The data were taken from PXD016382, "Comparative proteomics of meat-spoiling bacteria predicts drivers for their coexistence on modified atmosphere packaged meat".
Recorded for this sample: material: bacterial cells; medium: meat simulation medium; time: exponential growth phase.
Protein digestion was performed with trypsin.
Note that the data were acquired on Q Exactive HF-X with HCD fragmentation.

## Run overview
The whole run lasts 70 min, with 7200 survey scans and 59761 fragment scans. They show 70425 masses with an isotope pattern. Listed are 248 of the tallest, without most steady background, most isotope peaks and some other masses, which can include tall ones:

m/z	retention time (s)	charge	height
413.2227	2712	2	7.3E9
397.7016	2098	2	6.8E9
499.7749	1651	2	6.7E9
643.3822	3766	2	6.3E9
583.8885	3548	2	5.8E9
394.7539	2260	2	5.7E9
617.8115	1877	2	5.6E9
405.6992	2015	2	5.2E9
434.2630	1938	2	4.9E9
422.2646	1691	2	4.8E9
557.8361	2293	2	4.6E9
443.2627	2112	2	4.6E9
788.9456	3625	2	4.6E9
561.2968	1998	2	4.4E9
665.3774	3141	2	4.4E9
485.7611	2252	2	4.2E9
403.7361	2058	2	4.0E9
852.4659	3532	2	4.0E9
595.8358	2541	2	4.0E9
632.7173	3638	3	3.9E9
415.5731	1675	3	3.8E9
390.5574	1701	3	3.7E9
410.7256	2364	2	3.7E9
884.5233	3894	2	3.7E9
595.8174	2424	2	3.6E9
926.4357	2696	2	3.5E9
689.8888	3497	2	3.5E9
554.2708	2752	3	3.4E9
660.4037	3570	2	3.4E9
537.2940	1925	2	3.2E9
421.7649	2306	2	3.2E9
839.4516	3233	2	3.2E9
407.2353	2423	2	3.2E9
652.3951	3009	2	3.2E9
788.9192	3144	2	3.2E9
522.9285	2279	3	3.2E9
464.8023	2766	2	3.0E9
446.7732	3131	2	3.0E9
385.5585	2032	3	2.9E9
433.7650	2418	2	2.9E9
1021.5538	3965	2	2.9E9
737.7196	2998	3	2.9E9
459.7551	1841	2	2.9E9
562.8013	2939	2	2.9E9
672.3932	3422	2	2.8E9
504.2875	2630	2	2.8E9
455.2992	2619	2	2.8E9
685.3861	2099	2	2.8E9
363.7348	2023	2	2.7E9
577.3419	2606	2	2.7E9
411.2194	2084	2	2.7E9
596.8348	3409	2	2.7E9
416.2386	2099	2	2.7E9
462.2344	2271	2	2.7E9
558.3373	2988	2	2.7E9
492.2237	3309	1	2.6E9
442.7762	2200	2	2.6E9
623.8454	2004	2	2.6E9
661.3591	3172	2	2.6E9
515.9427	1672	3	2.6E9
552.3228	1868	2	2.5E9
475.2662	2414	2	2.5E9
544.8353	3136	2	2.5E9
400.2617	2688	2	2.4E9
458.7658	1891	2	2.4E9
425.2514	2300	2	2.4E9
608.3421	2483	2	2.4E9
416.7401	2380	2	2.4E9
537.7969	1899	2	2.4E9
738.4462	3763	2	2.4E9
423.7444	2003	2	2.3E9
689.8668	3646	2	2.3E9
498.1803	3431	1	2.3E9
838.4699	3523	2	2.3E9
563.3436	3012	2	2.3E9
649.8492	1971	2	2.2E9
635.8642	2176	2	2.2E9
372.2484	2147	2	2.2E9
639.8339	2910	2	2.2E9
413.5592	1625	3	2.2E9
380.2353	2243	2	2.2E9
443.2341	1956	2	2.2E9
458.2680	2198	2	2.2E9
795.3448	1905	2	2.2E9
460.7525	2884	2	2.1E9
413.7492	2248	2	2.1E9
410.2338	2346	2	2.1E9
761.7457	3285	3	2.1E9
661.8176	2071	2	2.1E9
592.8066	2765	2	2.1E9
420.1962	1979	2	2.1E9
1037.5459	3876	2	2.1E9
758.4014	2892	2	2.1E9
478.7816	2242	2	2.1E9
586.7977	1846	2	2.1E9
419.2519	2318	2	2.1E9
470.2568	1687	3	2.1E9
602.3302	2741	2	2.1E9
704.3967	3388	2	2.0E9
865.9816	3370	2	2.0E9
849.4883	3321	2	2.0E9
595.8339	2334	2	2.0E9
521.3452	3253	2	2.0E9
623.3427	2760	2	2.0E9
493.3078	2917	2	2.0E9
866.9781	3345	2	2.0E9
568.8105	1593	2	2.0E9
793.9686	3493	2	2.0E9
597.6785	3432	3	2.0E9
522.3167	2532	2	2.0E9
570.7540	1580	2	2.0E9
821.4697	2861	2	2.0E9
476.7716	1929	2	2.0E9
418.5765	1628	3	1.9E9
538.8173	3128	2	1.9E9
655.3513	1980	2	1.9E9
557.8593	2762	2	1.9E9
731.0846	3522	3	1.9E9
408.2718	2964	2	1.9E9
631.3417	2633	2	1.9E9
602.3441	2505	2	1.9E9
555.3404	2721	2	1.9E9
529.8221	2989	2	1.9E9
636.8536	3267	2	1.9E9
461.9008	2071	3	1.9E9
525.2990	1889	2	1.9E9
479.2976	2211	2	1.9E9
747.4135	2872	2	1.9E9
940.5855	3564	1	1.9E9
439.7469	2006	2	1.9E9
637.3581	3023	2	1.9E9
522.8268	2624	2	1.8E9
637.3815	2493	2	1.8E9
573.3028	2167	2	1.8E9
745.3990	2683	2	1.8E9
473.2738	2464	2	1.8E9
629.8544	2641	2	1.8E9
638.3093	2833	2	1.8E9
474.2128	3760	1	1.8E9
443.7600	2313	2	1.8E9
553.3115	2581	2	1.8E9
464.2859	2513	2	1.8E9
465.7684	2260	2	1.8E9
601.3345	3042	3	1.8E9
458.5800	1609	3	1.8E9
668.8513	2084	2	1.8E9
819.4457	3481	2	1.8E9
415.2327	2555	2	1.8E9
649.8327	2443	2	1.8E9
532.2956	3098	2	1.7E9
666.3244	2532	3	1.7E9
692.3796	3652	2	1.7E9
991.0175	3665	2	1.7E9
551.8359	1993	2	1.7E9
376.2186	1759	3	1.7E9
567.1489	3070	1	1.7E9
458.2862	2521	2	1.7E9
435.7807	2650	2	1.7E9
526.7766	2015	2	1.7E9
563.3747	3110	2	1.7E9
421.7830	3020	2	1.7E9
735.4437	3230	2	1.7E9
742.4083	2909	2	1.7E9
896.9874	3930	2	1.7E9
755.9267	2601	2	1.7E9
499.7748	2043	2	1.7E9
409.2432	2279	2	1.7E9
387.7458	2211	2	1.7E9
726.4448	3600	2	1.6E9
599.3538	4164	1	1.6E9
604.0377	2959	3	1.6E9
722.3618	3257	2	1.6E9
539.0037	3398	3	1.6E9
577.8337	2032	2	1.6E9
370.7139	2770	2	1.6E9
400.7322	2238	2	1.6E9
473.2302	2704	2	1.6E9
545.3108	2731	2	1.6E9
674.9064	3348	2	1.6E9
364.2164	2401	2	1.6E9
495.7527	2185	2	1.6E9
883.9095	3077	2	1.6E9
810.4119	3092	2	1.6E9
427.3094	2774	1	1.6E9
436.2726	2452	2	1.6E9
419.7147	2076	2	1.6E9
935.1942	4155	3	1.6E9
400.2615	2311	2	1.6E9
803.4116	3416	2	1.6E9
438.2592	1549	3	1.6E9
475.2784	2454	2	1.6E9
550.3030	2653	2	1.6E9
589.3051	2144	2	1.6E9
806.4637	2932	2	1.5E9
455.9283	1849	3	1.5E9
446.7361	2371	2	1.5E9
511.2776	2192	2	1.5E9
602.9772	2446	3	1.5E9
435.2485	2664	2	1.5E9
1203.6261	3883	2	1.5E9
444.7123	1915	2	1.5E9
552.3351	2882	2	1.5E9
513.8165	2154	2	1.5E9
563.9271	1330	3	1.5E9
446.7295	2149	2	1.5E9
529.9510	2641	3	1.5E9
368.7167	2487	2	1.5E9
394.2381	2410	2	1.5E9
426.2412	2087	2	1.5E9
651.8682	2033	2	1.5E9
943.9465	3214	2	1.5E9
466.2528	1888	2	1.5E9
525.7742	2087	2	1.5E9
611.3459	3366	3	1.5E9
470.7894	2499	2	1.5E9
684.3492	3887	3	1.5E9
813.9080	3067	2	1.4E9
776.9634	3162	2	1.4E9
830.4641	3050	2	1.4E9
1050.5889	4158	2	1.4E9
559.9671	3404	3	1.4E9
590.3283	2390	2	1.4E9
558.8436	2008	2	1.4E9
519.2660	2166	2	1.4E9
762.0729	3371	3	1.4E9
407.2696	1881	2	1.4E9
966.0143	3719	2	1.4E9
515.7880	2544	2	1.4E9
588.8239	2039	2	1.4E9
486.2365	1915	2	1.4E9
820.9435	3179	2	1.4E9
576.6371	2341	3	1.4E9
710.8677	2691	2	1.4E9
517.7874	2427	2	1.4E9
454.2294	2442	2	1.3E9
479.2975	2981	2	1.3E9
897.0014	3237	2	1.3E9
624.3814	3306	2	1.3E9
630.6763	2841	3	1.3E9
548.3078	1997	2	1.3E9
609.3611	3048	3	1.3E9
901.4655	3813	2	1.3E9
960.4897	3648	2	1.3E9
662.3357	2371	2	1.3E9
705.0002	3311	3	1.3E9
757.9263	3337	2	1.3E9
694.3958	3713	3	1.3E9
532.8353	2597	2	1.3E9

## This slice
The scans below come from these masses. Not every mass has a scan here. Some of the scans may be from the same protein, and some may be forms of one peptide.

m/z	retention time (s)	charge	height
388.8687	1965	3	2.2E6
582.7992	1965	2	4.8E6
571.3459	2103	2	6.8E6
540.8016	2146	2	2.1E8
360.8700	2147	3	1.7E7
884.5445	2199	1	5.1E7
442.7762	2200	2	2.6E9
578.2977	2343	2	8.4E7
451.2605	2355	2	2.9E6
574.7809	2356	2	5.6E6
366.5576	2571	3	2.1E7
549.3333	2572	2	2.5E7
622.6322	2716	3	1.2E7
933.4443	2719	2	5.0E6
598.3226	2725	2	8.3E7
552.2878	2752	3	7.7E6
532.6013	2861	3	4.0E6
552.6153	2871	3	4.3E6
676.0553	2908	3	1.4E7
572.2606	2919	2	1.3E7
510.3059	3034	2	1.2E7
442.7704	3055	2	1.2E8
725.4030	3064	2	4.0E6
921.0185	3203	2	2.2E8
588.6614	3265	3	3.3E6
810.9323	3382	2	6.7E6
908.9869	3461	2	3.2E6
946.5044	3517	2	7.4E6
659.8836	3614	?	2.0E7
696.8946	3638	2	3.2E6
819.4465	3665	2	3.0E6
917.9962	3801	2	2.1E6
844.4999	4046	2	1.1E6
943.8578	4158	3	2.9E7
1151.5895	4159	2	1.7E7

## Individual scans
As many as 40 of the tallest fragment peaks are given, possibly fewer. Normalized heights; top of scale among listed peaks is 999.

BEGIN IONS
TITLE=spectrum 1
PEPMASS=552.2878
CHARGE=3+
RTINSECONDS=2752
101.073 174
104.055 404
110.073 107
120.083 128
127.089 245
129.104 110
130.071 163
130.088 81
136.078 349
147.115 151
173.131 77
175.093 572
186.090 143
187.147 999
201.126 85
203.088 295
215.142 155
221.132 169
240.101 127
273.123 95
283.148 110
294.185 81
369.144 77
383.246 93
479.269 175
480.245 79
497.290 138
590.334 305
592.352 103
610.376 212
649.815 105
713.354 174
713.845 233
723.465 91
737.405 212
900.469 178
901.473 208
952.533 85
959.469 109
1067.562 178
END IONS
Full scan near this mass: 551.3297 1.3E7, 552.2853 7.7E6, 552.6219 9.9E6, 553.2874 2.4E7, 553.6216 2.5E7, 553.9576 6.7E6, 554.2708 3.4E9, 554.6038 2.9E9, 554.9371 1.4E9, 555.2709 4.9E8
Peak labels: 147.115 [y_1], 383.246 [y_3], 497.290 [y_4], 610.376 [y_5], 723.465 [y_6], 952.533 [y_8], 1067.562 [y_9], 203.088 [b_2], 129.104 [y_1-H2O], 130.088 [y_1-NH3], 175.093 [a_2], 273.123 [internal GNT], 104.055 [immonium M], 110.073 [immonium H]
Candidates:
* MAGNTLDNDILNHVK, probability 0.99

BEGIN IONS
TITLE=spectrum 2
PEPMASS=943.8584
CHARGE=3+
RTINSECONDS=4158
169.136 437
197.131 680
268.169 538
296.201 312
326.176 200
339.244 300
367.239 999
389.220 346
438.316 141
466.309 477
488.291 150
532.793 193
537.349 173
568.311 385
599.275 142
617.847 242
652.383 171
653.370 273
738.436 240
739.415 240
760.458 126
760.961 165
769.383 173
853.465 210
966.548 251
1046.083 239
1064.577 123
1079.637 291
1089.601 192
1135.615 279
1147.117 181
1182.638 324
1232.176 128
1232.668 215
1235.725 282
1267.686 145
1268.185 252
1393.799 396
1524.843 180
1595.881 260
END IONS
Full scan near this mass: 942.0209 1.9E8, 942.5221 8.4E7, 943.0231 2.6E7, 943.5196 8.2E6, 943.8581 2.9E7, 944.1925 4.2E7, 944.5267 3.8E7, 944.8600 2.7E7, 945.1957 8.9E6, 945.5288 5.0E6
Peak labels: 389.220 [y_3], 488.291 [y_4], 738.436 [y_6], 853.465 [y_7], 966.548 [y_8], 1079.637 [y_9], 1235.725 [y_11], 1393.799 [y_13], 1524.843 [y_14], 1595.881 [y_15], 1046.083 [y_20(2+)], 1089.601 [y_21(2+)], 1147.117 [y_22(2+)], 1182.638 [y_23(2+)], 1232.176 [y_24(2+)], 1267.686 [y_25(2+)], 197.131 [b_2], 296.201 [b_3], 367.239 [b_4], 466.309 [b_5], 537.349 [b_6], 739.415 [b_8], 1064.577 [b_11], 1135.615 [b_12], 169.136 [a_2], 339.244 [a_4], 438.316 [a_5], 268.169 [internal PVA], 326.176 [internal PLD], 1232.668 [y_24(2+)+i], 1268.185 [y_25(2+)+i]
Candidates:
* VPVAVADSPLDAVAMGTGVLLDHLVNQK, probability 0.50
* PVVAVADSPLDAVAMGTGVLLDHLVNQK, probability 0.45

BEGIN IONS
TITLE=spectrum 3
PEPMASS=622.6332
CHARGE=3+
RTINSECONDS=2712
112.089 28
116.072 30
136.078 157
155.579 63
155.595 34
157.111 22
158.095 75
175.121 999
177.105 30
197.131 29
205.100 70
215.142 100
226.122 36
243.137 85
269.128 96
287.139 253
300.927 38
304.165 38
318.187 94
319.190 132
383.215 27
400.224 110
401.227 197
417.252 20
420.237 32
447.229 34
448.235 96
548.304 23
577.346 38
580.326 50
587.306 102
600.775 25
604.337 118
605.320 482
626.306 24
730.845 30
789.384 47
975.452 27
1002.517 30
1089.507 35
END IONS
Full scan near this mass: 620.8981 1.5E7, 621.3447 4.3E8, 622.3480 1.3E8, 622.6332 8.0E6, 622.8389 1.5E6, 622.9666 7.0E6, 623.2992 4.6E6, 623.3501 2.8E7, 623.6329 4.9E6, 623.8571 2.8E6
Peak labels: 175.121 [y_1], 626.306 [y_5], 789.384 [y_6], 975.452 [y_7], 1089.507 [y_8], 730.845 [y_12(2+)], 243.137 [b_2], 157.111 [y_1-H2O], 158.095 [y_1-NH3], 600.775 [y_9-NH3(2+)], 215.142 [a_2], 112.089 [immonium R-NH3], 136.078 [immonium Y]
Candidates:
* ELYGSVQNWYDAHQR, probability 0.90

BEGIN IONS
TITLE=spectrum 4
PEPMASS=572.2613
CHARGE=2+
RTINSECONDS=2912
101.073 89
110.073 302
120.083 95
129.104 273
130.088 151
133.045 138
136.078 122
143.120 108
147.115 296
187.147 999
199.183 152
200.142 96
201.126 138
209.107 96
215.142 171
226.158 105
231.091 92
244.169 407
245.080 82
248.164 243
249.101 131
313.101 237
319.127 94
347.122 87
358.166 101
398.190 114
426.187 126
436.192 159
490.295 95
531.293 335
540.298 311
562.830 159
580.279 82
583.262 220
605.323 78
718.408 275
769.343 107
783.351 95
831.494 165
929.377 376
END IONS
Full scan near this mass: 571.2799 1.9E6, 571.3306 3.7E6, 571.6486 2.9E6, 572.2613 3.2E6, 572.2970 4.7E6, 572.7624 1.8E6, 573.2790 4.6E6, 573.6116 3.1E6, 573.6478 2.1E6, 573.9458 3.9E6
Peak labels: 147.115 [y_1], 436.192 [y_3], 583.262 [y_4], 769.343 [y_5], 929.377 [y_6], 215.142 [b_2], 129.104 [y_1-H2O], 130.088 [y_1-NH3], 187.147 [a_2], 120.083 [immonium F], 133.045 [immonium C(cam)]
Candidates:
* TIC[Carbamidomethyl]WFC[Carbamidomethyl]EK, probability 0.99

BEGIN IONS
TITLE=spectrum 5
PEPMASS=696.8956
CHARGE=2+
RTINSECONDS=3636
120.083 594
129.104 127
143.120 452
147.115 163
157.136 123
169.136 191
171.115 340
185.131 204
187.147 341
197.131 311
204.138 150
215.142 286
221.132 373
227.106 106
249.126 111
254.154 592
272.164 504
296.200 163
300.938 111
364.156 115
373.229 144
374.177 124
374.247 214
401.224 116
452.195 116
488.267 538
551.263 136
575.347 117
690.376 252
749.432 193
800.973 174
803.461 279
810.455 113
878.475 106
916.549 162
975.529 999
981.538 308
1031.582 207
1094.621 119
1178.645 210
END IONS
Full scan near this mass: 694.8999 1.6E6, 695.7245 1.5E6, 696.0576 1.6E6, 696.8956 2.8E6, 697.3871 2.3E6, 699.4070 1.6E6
Peak labels: 147.115 [y_1], 575.347 [y_5], 690.376 [y_6], 803.461 [y_7], 916.549 [y_8], 1031.582 [y_9], 1178.645 [y_10], 215.142 [b_2], 129.104 [y_1-H2O], 197.131 [b_2-H2O], 187.147 [a_2], 364.156 [internal TFD], 120.083 [immonium F]
Candidates:
* LTFDLIDVDTIK, probability 0.99

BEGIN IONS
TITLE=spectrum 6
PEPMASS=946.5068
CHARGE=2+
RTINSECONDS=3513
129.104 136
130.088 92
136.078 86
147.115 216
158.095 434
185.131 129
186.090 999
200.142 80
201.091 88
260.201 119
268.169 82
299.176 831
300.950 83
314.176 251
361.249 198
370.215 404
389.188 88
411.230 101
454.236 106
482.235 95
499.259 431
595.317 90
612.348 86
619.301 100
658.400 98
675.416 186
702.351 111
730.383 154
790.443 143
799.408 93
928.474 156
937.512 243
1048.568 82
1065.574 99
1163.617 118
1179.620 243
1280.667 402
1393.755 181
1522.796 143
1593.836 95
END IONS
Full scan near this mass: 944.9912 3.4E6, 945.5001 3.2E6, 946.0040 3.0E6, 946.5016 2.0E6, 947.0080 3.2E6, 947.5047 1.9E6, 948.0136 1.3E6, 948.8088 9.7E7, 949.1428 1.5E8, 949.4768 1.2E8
Peak labels: 147.115 [y_1], 260.201 [y_2], 361.249 [y_3], 675.416 [y_6], 790.443 [y_7], 937.512 [y_8], 1065.574 [y_9], 1179.620 [y_10], 1280.667 [y_11], 1393.755 [y_12], 1522.796 [y_13], 1593.836 [y_14], 186.090 [b_2], 299.176 [b_3], 370.215 [b_4], 499.259 [b_5], 612.348 [b_6], 129.104 [y_1-H2O], 130.088 [y_1-NH3], 158.095 [a_2], 185.131 [internal AL], 201.091 [internal AE], 314.176 [internal LAE]
Candidates:
* [Carbamidomethyl]-GALAELTNQFDSNLTIK, probability 0.70

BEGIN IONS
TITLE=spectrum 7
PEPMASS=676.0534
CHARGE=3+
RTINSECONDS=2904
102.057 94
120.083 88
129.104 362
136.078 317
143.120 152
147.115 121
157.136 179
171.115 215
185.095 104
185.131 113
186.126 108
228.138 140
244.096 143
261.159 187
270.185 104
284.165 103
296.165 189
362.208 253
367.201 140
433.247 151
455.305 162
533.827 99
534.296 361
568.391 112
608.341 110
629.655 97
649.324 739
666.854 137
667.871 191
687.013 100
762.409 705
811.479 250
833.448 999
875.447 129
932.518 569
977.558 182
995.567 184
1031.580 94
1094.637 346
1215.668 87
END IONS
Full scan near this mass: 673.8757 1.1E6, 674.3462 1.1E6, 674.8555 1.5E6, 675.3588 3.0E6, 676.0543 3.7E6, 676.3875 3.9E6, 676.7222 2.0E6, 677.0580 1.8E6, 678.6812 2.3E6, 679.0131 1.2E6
Peak labels: 147.115 [y_1], 261.159 [y_2], 362.208 [y_3], 433.247 [y_4], 534.296 [y_5], 649.324 [y_6], 762.409 [y_7], 833.448 [y_8], 932.518 [y_9], 1031.580 [y_10], 1215.668 [y_12], 608.341 [y_12(2+)], 186.126 [b_2], 455.305 [b_5], 568.391 [b_6], 811.479 [b_8], 995.567 [b_10], 1094.637 [b_11], 129.104 [y_1-H2O], 977.558 [b_10-H2O], 143.120 [internal GI-CO], 157.136 [internal AL-CO], 171.115 [internal GI], 185.095 [internal PS], 185.131 [internal AL], 228.138 [internal LN], 244.096 [internal NE], 270.185 [internal GIV], 284.165 [internal PSV], 102.057 [immonium E]
Candidates:
* GKGIVLNEPSVVALDTATNK, probability 0.99

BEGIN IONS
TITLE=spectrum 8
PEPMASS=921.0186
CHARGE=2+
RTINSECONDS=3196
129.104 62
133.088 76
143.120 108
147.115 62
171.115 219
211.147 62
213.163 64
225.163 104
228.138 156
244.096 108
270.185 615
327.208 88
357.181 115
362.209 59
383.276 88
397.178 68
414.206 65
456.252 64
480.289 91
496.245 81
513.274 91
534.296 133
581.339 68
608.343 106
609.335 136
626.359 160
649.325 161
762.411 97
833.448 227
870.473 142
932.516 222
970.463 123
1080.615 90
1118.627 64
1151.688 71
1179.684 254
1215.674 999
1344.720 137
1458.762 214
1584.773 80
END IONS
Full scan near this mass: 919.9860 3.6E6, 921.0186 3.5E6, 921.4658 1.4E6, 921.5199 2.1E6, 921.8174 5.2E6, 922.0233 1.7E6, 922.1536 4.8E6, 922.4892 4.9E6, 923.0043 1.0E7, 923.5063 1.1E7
Against scan 7, this peptide measures about 185.12 Da lighter. Shared peaks include scan 7's y_3, y_5, y_6, y_7, y_8, y_9, y_12 and y_12(2+). Moved by the same mass: that scan's b_5 to 270.185 (b_3 here), b_8 to 626.359 (b_6 here).
Peak labels: 147.115 [y_1], 362.209 [y_3], 534.296 [y_5], 649.325 [y_6], 762.411 [y_7], 833.448 [y_8], 932.516 [y_9], 1118.627 [y_11], 1215.674 [y_12], 608.343 [y_12(2+)], 1344.720 [y_13], 1458.762 [y_14], 171.115 [b_2], 270.185 [b_3], 626.359 [b_6], 129.104 [y_1-H2O], 480.289 [b_5-NH3], 609.335 [b_6-NH3], 143.120 [a_2], 213.163 [internal IV], 228.138 [internal LN], 244.096 [internal NE], 327.208 [internal VLN], 357.181 [internal LNE], 456.252 [internal VLNE]
Candidates:
* GIVLNEPSVVALDTATNK, probability 0.99
Apparently also in the isolation window: RGAINMNLPLVPETTSVGTYETSQGK [z=3] - 870.473 [b_8], 970.463 [y_9], 1080.615 [b_10], 1179.684 [b_11]

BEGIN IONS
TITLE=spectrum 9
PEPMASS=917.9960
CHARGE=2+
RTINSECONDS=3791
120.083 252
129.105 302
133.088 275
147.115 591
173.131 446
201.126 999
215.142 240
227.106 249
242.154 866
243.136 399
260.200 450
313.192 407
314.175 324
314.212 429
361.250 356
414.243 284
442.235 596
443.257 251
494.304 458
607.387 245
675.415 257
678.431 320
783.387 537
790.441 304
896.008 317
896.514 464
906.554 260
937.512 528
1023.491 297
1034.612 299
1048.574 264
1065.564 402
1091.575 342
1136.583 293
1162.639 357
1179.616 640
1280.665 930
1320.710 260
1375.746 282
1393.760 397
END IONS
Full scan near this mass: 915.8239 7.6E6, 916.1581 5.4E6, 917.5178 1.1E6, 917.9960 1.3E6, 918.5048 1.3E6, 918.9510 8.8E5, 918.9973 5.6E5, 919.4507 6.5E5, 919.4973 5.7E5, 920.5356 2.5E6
Peak labels: 147.115 [y_1], 260.200 [y_2], 361.250 [y_3], 675.415 [y_6], 790.441 [y_7], 937.512 [y_8], 1065.564 [y_9], 1179.616 [y_10], 1280.665 [y_11], 1393.760 [y_12], 242.154 [b_3], 313.192 [b_4], 442.235 [b_5], 129.105 [y_1-H2O], 1375.746 [y_12-H2O], 414.243 [a_5], 215.142 [internal LT], 243.136 [internal EL], 314.175 [internal LAE], 120.083 [immonium F]
Candidates:
* GALAELTNQFDSNLTIK, probability 0.99

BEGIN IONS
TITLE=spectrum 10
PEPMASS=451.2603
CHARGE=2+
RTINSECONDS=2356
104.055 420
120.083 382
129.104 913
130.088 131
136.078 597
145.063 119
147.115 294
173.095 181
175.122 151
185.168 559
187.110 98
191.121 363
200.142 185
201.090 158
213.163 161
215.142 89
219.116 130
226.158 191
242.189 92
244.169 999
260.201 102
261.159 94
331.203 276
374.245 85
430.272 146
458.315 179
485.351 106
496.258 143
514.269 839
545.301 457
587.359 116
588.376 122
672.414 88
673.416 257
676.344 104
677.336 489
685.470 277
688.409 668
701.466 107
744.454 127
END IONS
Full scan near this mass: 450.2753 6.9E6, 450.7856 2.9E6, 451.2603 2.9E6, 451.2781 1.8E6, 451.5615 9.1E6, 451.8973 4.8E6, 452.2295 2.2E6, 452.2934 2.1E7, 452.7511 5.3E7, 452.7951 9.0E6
Peak labels: 147.115 [y_1], 244.169 [y_2], 145.063 [b_2], 130.088 [y_1-NH3]
Candidates:
* SGDTIALPK, probability 0.90

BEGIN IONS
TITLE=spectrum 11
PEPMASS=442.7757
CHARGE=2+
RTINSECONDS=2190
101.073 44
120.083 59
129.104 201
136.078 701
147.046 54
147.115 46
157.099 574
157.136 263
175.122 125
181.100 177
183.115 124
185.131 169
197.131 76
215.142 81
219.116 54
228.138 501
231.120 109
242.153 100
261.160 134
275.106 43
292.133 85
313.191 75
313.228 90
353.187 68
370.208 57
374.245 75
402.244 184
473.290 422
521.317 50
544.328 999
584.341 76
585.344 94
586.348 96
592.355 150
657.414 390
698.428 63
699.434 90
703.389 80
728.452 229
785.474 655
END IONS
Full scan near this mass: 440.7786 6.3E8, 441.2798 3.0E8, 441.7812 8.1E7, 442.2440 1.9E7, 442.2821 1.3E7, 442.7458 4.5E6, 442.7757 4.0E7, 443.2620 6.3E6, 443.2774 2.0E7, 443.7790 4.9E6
Peak labels: 175.122 [y_1], 473.290 [y_4], 544.328 [y_5], 657.414 [y_6], 728.452 [y_7], 785.474 [y_8], 157.099 [b_2], 228.138 [b_3], 129.104 [a_2], 157.136 [internal AL-CO], 185.131 [internal AL], 242.153 [internal GAL], 313.191 [internal GALA]
Candidates:
* VGALAANIR, probability 0.99

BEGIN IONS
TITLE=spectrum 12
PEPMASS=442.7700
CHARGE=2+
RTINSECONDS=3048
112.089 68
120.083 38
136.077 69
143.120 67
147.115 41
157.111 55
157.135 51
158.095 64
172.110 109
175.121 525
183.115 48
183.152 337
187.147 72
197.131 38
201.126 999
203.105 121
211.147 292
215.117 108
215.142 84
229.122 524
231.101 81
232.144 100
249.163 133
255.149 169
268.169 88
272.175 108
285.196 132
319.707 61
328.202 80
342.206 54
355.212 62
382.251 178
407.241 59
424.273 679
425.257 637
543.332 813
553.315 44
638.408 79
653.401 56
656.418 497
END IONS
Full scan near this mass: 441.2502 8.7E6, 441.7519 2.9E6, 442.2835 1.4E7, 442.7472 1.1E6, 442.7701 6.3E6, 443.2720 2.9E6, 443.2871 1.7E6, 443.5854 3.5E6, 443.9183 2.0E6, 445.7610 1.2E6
Peak labels: 175.121 [y_1], 272.175 [y_2], 543.332 [y_5], 656.418 [y_6], 229.122 [b_2], 342.206 [b_3], 157.111 [y_1-H2O], 158.095 [y_1-NH3], 255.149 [y_2-NH3], 424.273 [y_4-H2O], 425.257 [y_4-NH3], 638.408 [y_6-H2O], 319.707 [y_6-H2O(2+)], 201.126 [a_2], 183.152 [internal LP-CO], 187.147 [internal LT-CO], 197.131 [internal LT-H2O], 211.147 [internal LP], 215.142 [internal LT], 268.169 [internal GLP], 112.089 [immonium R-NH3]
Candidates:
* DLLTGLPR, probability 0.60

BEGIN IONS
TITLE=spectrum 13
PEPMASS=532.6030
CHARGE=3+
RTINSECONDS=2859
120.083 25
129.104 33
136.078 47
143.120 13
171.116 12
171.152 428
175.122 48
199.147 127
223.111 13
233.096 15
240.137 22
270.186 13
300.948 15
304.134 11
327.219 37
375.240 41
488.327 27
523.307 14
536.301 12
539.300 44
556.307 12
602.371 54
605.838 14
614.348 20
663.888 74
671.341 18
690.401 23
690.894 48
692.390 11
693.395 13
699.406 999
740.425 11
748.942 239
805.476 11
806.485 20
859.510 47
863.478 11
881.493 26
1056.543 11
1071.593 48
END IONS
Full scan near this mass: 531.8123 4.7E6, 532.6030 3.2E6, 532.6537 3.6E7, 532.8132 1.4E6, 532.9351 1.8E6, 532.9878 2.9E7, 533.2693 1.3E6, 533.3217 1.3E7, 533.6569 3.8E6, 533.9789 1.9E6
Peak labels: 175.122 [y_1], 556.307 [y_4], 671.341 [y_5], 1056.543 [y_9], 233.096 [b_2-H2O], 304.134 [b_3-H2O], 223.111 [a_2], 120.083 [immonium F], 136.078 [immonium Y]
Candidates:
* YSAFAGTNLDMHLR, probability 0.90

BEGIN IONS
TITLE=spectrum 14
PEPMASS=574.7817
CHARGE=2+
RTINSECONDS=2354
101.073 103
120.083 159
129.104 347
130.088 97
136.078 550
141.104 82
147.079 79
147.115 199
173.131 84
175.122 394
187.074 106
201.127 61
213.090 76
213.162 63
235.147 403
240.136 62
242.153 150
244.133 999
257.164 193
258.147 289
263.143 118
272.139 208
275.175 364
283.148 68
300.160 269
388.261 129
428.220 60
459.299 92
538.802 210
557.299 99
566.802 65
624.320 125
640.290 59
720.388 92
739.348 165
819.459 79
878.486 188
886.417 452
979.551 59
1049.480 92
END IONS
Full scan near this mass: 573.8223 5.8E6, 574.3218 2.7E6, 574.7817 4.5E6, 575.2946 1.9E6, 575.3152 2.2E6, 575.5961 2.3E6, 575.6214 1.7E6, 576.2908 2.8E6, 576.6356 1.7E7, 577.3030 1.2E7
Peak labels: 175.122 [y_1], 624.320 [y_5], 739.348 [y_6], 886.417 [y_7], 1049.480 [y_8], 263.143 [b_2], 235.147 [a_2], 120.083 [immonium F], 136.078 [immonium Y]
Candidates:
* VYFDNTAYR, probability 0.95

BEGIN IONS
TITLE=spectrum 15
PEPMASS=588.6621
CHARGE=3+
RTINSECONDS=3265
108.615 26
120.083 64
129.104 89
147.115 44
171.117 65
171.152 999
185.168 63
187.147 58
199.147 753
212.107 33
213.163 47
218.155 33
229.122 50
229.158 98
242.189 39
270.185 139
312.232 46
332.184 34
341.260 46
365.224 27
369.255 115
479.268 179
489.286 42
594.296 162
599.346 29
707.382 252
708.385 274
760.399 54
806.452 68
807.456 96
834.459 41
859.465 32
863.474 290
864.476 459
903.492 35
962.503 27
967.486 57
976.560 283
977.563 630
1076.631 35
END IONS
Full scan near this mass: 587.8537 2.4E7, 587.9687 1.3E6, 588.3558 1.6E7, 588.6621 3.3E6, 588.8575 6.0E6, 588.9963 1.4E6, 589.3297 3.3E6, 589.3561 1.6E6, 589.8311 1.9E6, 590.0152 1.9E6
Peak labels: 147.115 [y_1], 967.486 [y_8], 199.147 [b_2], 976.560 [b_9-NH3], 1076.631 [b_10-CH4SO], 171.152 [a_2], 120.083 [immonium F]
Candidates:
* VVDELKIPVM[Oxidation]C[Carbamidomethyl]FGLK, probability 0.60

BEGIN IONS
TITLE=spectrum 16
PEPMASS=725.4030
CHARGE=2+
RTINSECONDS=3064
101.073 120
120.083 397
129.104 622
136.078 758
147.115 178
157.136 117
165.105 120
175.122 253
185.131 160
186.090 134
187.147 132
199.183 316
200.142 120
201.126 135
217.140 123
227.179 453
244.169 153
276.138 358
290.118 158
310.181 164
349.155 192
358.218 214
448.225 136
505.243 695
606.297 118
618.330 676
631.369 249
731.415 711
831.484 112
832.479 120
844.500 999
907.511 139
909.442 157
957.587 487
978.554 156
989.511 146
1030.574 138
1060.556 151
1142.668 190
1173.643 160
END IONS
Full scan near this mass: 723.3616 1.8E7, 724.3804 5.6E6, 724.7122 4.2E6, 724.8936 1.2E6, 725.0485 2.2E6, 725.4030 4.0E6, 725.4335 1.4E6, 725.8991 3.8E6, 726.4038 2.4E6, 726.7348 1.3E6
Peak labels: 175.122 [y_1], 448.225 [y_4], 505.243 [y_5], 618.330 [y_6], 731.415 [y_7], 844.500 [y_8], 957.587 [y_9], 1142.668 [y_11], 606.297 [b_6], 290.118 [b_3-H2O], 186.090 [internal GQ], 199.183 [internal IL-CO], 227.179 [internal IL], 349.155 [internal YGQ], 101.073 [immonium Q], 136.078 [immonium Y]
Candidates:
* GSYGQILIIGGSER, probability 0.99

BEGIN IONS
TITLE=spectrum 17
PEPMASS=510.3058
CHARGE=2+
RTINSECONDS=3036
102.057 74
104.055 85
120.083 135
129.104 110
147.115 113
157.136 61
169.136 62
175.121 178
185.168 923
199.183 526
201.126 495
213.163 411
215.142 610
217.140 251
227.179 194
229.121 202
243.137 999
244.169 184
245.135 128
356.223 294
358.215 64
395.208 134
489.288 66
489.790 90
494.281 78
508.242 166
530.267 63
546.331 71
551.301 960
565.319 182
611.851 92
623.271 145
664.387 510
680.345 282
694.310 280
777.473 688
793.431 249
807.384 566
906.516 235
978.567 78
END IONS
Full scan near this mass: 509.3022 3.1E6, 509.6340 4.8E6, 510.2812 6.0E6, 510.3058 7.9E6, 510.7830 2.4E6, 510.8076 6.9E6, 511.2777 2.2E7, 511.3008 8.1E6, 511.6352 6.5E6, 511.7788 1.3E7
Peak labels: 175.121 [y_1], 395.208 [y_3], 494.281 [y_4], 551.301 [y_5], 664.387 [y_6], 777.473 [y_7], 906.516 [y_8], 243.137 [b_2], 356.223 [b_3], 215.142 [a_2], 199.183 [internal LI-CO], 227.179 [internal LI], 102.057 [immonium E]
Candidates:
* LELIGVGYR, probability 0.99

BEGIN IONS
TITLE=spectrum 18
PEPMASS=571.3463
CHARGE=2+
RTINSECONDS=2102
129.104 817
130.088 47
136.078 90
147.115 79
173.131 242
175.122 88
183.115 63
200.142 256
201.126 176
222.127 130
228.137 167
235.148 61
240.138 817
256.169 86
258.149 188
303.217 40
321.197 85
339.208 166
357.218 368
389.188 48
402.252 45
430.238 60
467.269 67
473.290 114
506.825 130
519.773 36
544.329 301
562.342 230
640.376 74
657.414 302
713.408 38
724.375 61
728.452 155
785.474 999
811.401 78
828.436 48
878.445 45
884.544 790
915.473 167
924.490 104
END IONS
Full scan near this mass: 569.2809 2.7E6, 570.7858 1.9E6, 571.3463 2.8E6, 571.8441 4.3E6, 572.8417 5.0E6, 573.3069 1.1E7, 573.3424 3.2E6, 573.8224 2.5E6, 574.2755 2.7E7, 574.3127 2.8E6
Relative to scan 11, the neutral mass is about 257.14 Da heavier. Recurring here: scan 11's y_1, y_4, y_5, y_6, y_7 and y_8.
Peak labels: 175.122 [y_1], 402.252 [y_3], 473.290 [y_4], 544.329 [y_5], 657.414 [y_6], 728.452 [y_7], 785.474 [y_8], 884.544 [y_9], 506.825 [y_10(2+)], 258.149 [b_2], 357.218 [b_3], 240.138 [b_2-H2O], 339.208 [b_3-H2O], 467.269 [b_5-H2O], 562.342 [precursor-H2O(2+)], 200.142 [internal NI-CO], 228.137 [internal NI], 256.169 [internal ALA]
Candidates:
* EKVGALAANIR, probability 0.99

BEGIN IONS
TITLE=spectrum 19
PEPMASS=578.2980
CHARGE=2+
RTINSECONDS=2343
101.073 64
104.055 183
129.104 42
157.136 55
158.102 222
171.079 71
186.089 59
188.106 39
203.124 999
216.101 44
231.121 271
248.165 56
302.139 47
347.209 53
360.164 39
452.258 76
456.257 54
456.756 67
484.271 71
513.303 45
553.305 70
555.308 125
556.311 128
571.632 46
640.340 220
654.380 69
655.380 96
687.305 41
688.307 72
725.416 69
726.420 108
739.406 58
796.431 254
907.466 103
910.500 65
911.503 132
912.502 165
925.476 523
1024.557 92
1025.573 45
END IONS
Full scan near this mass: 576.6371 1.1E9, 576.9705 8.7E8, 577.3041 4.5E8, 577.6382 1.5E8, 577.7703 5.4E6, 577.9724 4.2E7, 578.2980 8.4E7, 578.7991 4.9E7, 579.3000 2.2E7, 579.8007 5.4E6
Peak labels: 248.165 [y_2], 452.258 [y_4], 553.305 [y_5], 640.340 [y_6], 739.406 [y_7], 796.431 [y_8], 925.476 [y_9], 1024.557 [y_10], 231.121 [b_2], 360.164 [b_3], 129.104 [y_1-H2O], 907.466 [y_9-H2O], 203.124 [a_2], 104.055 [immonium M]
Candidates:
* MVEGVSTGFTK, probability 0.99

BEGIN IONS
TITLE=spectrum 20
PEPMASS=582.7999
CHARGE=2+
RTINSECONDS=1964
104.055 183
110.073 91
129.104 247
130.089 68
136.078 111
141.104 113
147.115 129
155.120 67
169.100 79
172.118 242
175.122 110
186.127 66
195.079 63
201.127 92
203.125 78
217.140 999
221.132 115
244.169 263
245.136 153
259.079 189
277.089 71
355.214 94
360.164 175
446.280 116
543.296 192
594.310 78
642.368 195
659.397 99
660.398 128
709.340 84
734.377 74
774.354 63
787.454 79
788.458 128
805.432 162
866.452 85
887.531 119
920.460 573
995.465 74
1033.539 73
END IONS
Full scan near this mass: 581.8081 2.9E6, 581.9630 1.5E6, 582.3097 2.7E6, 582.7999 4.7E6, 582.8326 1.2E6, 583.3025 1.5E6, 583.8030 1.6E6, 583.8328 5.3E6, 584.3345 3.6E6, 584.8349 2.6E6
Peak labels: 147.115 [y_1], 355.214 [y_3], 543.296 [y_5], 642.368 [y_6], 805.432 [y_7], 920.460 [y_8], 1033.539 [y_9], 245.136 [b_2], 360.164 [b_3], 129.104 [y_1-H2O], 130.089 [y_1-NH3], 201.127 [y_2-NH3], 217.140 [a_2], 104.055 [immonium M], 110.073 [immonium H], 136.078 [immonium Y]
Candidates:
* MIDYVSTHAK, probability 0.99

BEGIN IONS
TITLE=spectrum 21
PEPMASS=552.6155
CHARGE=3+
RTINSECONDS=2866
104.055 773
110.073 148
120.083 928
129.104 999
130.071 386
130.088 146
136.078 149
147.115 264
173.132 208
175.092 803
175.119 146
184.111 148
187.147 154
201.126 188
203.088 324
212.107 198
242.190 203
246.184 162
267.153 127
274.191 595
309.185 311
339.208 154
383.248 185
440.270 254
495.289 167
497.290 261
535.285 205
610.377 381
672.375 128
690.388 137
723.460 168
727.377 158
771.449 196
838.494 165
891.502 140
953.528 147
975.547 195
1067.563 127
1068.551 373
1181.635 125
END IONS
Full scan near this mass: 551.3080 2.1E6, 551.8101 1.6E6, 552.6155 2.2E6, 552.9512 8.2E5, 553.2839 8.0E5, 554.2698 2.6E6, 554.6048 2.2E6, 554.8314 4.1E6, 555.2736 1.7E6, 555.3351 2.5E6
Relative to scan 1, the neutral mass is about 0.98 Da heavier. The peaks in common include scan 1's b_2, y_1, y_3, y_4, y_5 and y_6. Shifted by that mass: scan 1's y_8 to 953.528, y_9 to 1068.551.
Peak labels: 147.115 [y_1], 246.184 [y_2], 383.248 [y_3], 497.290 [y_4], 610.377 [y_5], 723.460 [y_6], 838.494 [y_7], 953.528 [y_8], 1068.551 [y_9], 1181.635 [y_10], 727.377 [y_13(2+)], 203.088 [b_2], 129.104 [y_1-H2O], 130.088 [y_1-NH3], 175.092 [a_2], 104.055 [immonium M], 110.073 [immonium H]
Candidates:
* MAGNTLDN[Deamidated]DILNHVK, probability 0.98

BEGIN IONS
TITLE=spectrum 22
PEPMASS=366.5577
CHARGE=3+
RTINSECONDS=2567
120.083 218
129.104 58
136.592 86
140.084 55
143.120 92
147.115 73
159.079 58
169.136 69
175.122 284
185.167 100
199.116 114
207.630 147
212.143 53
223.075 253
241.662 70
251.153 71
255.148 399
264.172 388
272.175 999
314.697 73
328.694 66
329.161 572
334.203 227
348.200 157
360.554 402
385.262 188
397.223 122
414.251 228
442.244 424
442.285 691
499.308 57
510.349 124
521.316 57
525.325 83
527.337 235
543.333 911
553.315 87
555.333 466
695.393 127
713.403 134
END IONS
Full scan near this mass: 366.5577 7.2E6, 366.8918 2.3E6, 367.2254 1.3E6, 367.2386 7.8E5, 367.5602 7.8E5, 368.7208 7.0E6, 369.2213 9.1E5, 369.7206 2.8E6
Peak labels: 175.122 [y_1], 272.175 [y_2], 136.592 [y_2(2+)], 385.262 [y_3], 442.285 [y_4], 543.333 [y_5], 329.161 [b_3], 442.244 [b_4], 555.333 [b_5], 328.694 [b_6(2+)], 713.403 [b_7], 255.148 [y_2-NH3], 525.325 [y_5-H2O], 695.393 [b_7-H2O], 348.200 [b_7-H2O(2+)], 414.251 [a_4], 527.337 [a_5], 360.554 [precursor-H2O(3+)], 159.079 [internal TG]
Candidates:
* GRDLLTGLPR, probability 0.99

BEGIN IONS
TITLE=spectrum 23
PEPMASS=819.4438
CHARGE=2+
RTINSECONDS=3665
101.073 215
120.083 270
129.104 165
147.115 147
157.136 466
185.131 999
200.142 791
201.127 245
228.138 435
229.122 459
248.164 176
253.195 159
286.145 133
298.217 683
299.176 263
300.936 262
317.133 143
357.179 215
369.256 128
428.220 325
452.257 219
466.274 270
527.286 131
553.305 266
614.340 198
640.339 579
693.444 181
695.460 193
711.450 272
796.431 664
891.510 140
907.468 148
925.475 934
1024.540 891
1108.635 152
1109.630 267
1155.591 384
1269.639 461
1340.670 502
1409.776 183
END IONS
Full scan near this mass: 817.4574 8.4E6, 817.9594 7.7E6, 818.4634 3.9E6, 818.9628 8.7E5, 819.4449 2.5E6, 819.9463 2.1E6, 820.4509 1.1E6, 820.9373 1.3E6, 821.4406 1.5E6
Compared with scan 19, this peptide measures about 482.29 Da heavier. The peaks in common include that scan's y_2, y_4, y_5, y_6, y_8, y_9 and y_10.
Peak labels: 147.115 [y_1], 248.164 [y_2], 452.257 [y_4], 553.305 [y_5], 640.339 [y_6], 796.431 [y_8], 925.475 [y_9], 1024.540 [y_10], 1155.591 [y_11], 1269.639 [y_12], 1340.670 [y_13], 185.131 [b_2], 298.217 [b_3], 369.256 [b_4], 614.340 [b_6], 129.104 [y_1-H2O], 907.468 [y_9-H2O], 466.274 [b_5-NH3], 157.136 [a_2], 201.127 [internal VE-CO], 229.122 [internal VE], 286.145 [internal VEG], 299.176 [internal IAN], 317.133 [internal ANM], 120.083 [immonium F]
Candidates:
* ALIANMVEGVSTGFTK, probability 0.99

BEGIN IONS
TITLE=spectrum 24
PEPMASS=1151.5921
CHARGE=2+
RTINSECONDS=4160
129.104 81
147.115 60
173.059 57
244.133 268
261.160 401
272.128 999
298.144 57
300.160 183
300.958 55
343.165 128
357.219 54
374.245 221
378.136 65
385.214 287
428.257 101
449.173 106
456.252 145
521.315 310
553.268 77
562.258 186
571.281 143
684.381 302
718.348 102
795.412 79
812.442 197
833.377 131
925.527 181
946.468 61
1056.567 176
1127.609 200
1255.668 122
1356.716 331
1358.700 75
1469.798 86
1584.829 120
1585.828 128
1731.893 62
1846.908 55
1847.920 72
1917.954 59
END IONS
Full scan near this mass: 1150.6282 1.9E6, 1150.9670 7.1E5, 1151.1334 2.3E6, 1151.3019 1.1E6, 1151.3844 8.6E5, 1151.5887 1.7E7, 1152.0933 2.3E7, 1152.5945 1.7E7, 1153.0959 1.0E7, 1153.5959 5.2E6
Peak labels: 147.115 [y_1], 261.160 [y_2], 374.245 [y_3], 521.315 [y_4], 684.381 [y_5], 812.442 [y_6], 925.527 [y_7], 1056.567 [y_8], 1127.609 [y_9], 1255.668 [y_10], 1356.716 [y_11], 1469.798 [y_12], 1584.829 [y_13], 1731.893 [y_14], 1917.954 [y_16], 173.059 [b_2], 272.128 [b_3], 385.214 [b_4], 456.252 [b_5], 571.281 [b_6], 718.348 [b_7], 833.377 [b_8], 946.468 [b_9], 129.104 [y_1-H2O], 357.219 [y_3-NH3], 795.412 [y_6-NH3], 553.268 [b_6-H2O], 244.133 [a_3], 428.257 [a_5], 300.160 [internal IAD], 378.136 [internal DFD], 449.173 [internal ADFD], 1585.828 [y_13+i]
Candidates:
* DGVIADFDITQAMLQYFINK, probability 0.99

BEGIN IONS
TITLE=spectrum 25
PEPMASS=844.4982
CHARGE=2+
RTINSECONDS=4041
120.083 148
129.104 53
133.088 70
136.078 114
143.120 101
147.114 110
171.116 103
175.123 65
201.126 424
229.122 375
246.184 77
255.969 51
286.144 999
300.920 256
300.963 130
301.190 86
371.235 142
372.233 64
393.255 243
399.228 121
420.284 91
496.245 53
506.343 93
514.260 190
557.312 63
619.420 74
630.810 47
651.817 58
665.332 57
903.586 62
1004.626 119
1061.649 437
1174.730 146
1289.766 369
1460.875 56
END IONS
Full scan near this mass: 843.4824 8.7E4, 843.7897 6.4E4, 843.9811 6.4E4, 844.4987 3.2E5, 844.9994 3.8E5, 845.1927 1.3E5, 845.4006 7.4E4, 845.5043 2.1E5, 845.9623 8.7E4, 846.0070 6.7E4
Peak labels: 147.114 [y_1], 246.184 [y_2], 393.255 [y_3], 506.343 [y_4], 619.420 [y_5], 903.586 [y_8], 1004.626 [y_9], 1061.649 [y_10], 1174.730 [y_11], 1289.766 [y_12], 229.122 [b_2], 286.144 [b_3], 399.228 [b_4], 514.260 [b_5], 129.104 [y_1-H2O], 496.245 [b_5-H2O], 201.126 [a_2], 371.235 [a_4], 143.120 [internal IG-CO], 171.116 [internal IG], 120.083 [immonium F]
Candidates:
* DIGIDLGTANVLIFVK, probability 0.99

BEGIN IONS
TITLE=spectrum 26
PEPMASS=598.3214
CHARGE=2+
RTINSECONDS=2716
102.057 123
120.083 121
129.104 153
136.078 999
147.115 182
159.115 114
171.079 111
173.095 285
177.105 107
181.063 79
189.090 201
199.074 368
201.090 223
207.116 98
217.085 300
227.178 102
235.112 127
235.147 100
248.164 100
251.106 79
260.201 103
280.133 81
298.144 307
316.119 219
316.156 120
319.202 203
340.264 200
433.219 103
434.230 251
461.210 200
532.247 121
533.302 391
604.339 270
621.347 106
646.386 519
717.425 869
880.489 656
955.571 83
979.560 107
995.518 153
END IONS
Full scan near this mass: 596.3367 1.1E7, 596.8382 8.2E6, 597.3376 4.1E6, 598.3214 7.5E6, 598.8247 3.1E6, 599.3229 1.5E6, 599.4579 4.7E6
Peak labels: 147.115 [y_1], 319.202 [y_3], 434.230 [y_4], 533.302 [y_5], 646.386 [y_6], 717.425 [y_7], 880.489 [y_8], 979.560 [y_9], 217.085 [b_2], 316.156 [b_3], 129.104 [y_1-H2O], 199.074 [b_2-H2O], 298.144 [b_3-H2O], 461.210 [b_4-H2O], 532.247 [b_5-H2O], 102.057 [a_1], 189.090 [a_2], 173.095 [internal TA], 207.116 [internal YA-CO], 235.112 [internal YA], 136.078 [immonium Y]
Candidates:
* ESVYAIVDTAK, probability 0.99

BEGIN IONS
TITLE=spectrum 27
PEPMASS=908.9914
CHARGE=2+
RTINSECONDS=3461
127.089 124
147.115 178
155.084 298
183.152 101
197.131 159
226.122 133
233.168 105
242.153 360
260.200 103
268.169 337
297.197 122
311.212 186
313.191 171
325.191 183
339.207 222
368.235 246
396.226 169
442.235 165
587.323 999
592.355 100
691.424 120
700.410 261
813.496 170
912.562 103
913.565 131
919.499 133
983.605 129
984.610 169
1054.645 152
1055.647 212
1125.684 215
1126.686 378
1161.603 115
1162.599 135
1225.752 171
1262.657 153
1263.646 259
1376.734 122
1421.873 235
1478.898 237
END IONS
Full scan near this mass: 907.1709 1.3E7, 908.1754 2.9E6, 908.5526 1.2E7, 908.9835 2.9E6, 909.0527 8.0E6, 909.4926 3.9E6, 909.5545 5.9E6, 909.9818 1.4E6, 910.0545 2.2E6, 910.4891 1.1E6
Peak labels: 147.115 [y_1], 260.200 [y_2], 919.499 [y_8], 1161.603 [y_10], 1262.657 [y_11], 242.153 [b_3], 313.191 [b_4], 442.235 [b_5], 1162.599 [y_10+i]
Candidates:
* GALAELTNQFD[Dehydrated]SNLTIK, probability 0.35
* GALAELTNQFDSNLT[Dehydrated]IK, probability 0.30
* GALAELTNQFDS[Dehydrated]NLTIK, probability 0.20

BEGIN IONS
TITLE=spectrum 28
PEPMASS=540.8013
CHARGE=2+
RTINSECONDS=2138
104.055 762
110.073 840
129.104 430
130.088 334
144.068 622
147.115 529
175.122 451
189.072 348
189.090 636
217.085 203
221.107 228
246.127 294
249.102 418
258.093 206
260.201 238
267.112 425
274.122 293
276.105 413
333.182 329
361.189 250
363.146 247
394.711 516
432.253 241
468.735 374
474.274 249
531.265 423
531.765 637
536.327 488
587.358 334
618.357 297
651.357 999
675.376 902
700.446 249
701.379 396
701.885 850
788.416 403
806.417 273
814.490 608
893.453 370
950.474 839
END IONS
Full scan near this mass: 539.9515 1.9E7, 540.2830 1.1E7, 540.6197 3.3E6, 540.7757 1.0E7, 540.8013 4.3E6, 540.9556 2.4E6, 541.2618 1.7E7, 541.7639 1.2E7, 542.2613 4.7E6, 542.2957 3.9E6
Peak labels: 175.122 [y_1], 361.189 [y_3], 474.274 [y_4], 587.358 [y_5], 700.446 [y_6], 814.490 [y_7], 267.112 [b_2], 249.102 [b_2-H2O], 363.146 [b_3-H2O], 110.073 [immonium H]
Candidates:
* EHNLLIGER, probability 0.99
Apparently also in the isolation window: MGSMGSVVGEK [z=2] - 147.115 [y_1], 189.072 [b_2], 276.105 [b_3], 333.182 [y_3], 432.253 [y_4], 618.357 [y_6], 675.376 [y_7], 806.417 [y_8], 893.453 [y_9], 950.474 [y_10]

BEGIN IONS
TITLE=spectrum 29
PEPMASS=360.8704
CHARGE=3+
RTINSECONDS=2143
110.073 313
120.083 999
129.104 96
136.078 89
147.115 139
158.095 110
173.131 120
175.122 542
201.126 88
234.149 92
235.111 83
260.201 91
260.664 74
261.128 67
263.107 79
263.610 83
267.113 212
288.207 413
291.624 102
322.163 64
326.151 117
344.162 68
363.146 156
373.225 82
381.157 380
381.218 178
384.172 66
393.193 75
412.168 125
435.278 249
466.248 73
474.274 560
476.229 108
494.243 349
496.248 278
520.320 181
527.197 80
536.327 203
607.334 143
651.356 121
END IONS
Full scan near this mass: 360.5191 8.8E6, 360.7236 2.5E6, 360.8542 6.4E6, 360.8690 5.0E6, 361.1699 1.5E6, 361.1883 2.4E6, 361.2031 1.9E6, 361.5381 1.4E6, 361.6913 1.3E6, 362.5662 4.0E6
Same neutral mass as scan 28, in a different charge state and at about the same time. Shared peaks include scan 28's b_2, y_1 and y_4.
Peak labels: 175.122 [y_1], 474.274 [y_4], 267.113 [b_2], 381.157 [b_3], 494.243 [b_4], 607.334 [b_5], 158.095 [y_1-NH3], 344.162 [y_3-NH3], 363.146 [b_3-H2O], 476.229 [b_4-H2O], 466.248 [a_4], 110.073 [immonium H]
Candidates:
* EHNLLIGER, probability 0.98

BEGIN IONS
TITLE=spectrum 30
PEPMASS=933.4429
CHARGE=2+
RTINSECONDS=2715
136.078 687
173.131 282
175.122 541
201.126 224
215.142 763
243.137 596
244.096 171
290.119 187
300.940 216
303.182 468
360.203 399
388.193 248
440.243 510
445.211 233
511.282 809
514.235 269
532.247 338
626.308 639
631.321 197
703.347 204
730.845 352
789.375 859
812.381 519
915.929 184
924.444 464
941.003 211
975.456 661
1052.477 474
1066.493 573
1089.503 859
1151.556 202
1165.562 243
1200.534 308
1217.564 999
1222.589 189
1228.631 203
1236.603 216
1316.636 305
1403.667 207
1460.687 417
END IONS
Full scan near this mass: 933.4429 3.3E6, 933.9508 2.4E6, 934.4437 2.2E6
The same neutral mass as scan 3, at another charge and at about the same time. The peaks in common include that scan's b_2, y_1, y_5, y_6, y_7, y_8 and y_12(2+).
Peak labels: 175.122 [y_1], 303.182 [y_2], 440.243 [y_3], 511.282 [y_4], 626.308 [y_5], 789.375 [y_6], 975.456 [y_7], 1089.503 [y_8], 1217.564 [y_9], 1316.636 [y_10], 1403.667 [y_11], 1460.687 [y_12], 730.845 [y_12(2+)], 812.381 [y_13(2+)], 243.137 [b_2], 1200.534 [y_9-NH3], 388.193 [b_3-H2O], 445.211 [b_4-H2O], 532.247 [b_5-H2O], 631.321 [b_6-H2O], 215.142 [a_2], 924.444 [precursor-H2O(2+)], 136.078 [immonium Y]
Candidates:
* ELYGSVQNWYDAHQR, probability 0.99

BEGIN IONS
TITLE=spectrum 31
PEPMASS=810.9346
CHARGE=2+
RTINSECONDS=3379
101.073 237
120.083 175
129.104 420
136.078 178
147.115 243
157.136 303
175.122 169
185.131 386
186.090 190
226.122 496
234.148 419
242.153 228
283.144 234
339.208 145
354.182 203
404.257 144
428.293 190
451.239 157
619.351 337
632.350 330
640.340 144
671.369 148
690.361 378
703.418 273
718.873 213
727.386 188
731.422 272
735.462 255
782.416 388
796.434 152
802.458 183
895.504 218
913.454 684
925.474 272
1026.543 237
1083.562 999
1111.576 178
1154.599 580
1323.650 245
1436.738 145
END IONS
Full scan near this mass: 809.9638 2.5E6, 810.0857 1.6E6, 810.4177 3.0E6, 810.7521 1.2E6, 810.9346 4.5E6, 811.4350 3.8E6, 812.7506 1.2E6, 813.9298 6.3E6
Peak labels: 147.115 [y_1], 640.340 [y_6], 796.434 [y_8], 925.474 [y_9], 1323.650 [y_13], 1436.738 [y_14], 718.873 [y_14(2+)], 185.131 [b_2], 129.104 [y_1-H2O], 157.136 [a_2], 120.083 [immonium F]
Candidates:
* ALIAN[Ammonia-loss]MVEGVSTGFTK, probability 0.35

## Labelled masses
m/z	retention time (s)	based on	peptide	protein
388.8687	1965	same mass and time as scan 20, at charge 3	MIDYVSTHAK	NLPA lipoprotein (A0A1D2L278)
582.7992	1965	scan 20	MIDYVSTHAK	NLPA lipoprotein (A0A1D2L278)
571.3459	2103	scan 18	EKVGALAANIR	rplF
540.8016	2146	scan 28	EHNLLIGER	mbl
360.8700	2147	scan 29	EHNLLIGER	mbl
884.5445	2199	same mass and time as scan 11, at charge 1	VGALAANIR	rplF
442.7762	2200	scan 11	VGALAANIR	rplF
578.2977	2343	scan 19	MVEGVSTGFTK	rplF
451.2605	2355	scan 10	SGDTIALPK	NLPA lipoprotein (A0A1D2L278)
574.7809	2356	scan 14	VYFDNTAYR	nnrD
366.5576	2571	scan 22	GRDLLTGLPR	mbl
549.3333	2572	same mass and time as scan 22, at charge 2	GRDLLTGLPR	mbl
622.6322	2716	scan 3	ELYGSVQNWYDAHQR	pncA
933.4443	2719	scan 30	ELYGSVQNWYDAHQR	pncA
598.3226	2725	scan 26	ESVYAIVDTAK	mbl
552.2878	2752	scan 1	MAGNTLDNDILNHVK	mbl
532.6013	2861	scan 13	YSAFAGTNLDMHLR	pncA
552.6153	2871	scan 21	MAGNTLDN[Deamidated]DILNHVK	mbl
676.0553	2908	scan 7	GKGIVLNEPSVVALDTATNK	mbl
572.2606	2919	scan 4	TIC[Carbamidomethyl]WFC[Carbamidomethyl]EK	tdk
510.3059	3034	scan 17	LELIGVGYR	rplF
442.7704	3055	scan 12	DLLTGLPR (uncertain)	mbl, if the peptide is right
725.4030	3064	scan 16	GSYGQILIIGGSER	nnrD
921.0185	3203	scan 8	GIVLNEPSVVALDTATNK	mbl
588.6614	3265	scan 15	VVDELKIPVM[Oxidation]C[Carbamidomethyl]FGLK (uncertain)	tdk, if the peptide is right
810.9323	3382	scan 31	ALIAN[Ammonia-loss]MVEGVSTGFTK (only a guess)	rplF, if the peptide is right
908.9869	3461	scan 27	GALAELTNQFD[Dehydrated]SNLTIK (site uncertain)	rplF
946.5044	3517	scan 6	[Carbamidomethyl]-GALAELTNQFDSNLTIK (uncertain)	rplF, if the peptide is right
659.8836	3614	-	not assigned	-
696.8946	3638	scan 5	LTFDLIDVDTIK	NLPA lipoprotein (A0A1D2L278)
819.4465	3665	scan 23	ALIANMVEGVSTGFTK	rplF
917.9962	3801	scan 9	GALAELTNQFDSNLTIK	rplF
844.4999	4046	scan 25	DIGIDLGTANVLIFVK	mbl
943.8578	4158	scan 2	VPVAVADSPLDAVAMGTGVLLDHLVNQK (uncertain)	mbl, if the peptide is right
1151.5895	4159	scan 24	DGVIADFDITQAMLQYFINK	mbl

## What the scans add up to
- Scans 1, 7, 8, 21, 22, 24, 25, 26, 28 and 29: 8 peptides of Cell shape-determining protein MreB (mbl, A0A1D2JY36). These scans cover residues 4-39, 66-85, 176-190, 192-200, 225-234 and 249-259 of its 327 residues. Scans 2 and 12 may belong here too.
- Scans 3, 13 and 30: 2 peptides of Isochorismatase (pncA, A0A1D2KRL5). These scans cover residues 80-94 and 106-119 of its 182 residues.
- Scans 5, 10 and 20: 3 peptides of NLPA lipoprotein (CNY62_04275, A0A1D2L278). These scans cover residues 129-137, 177-188 and 254-263 of its 293 residues.
- Scans 9, 11, 17, 18, 19, 23 and 27: 6 peptides of Large ribosomal subunit protein uL6 (rplF, A0A1D2LJB4). These scans cover residues 29-45, 71-86, 88-96 and 140-150 of its 179 residues. Scans 6 and 31 may belong here too.
- Scans 14 and 16: 2 peptides of ADP-dependent (S)-NAD(P)H-hydrate dehydratase (nnrD, A0A1D2K4H4). These scans cover residues 23-36 and 192-200 of its 275 residues.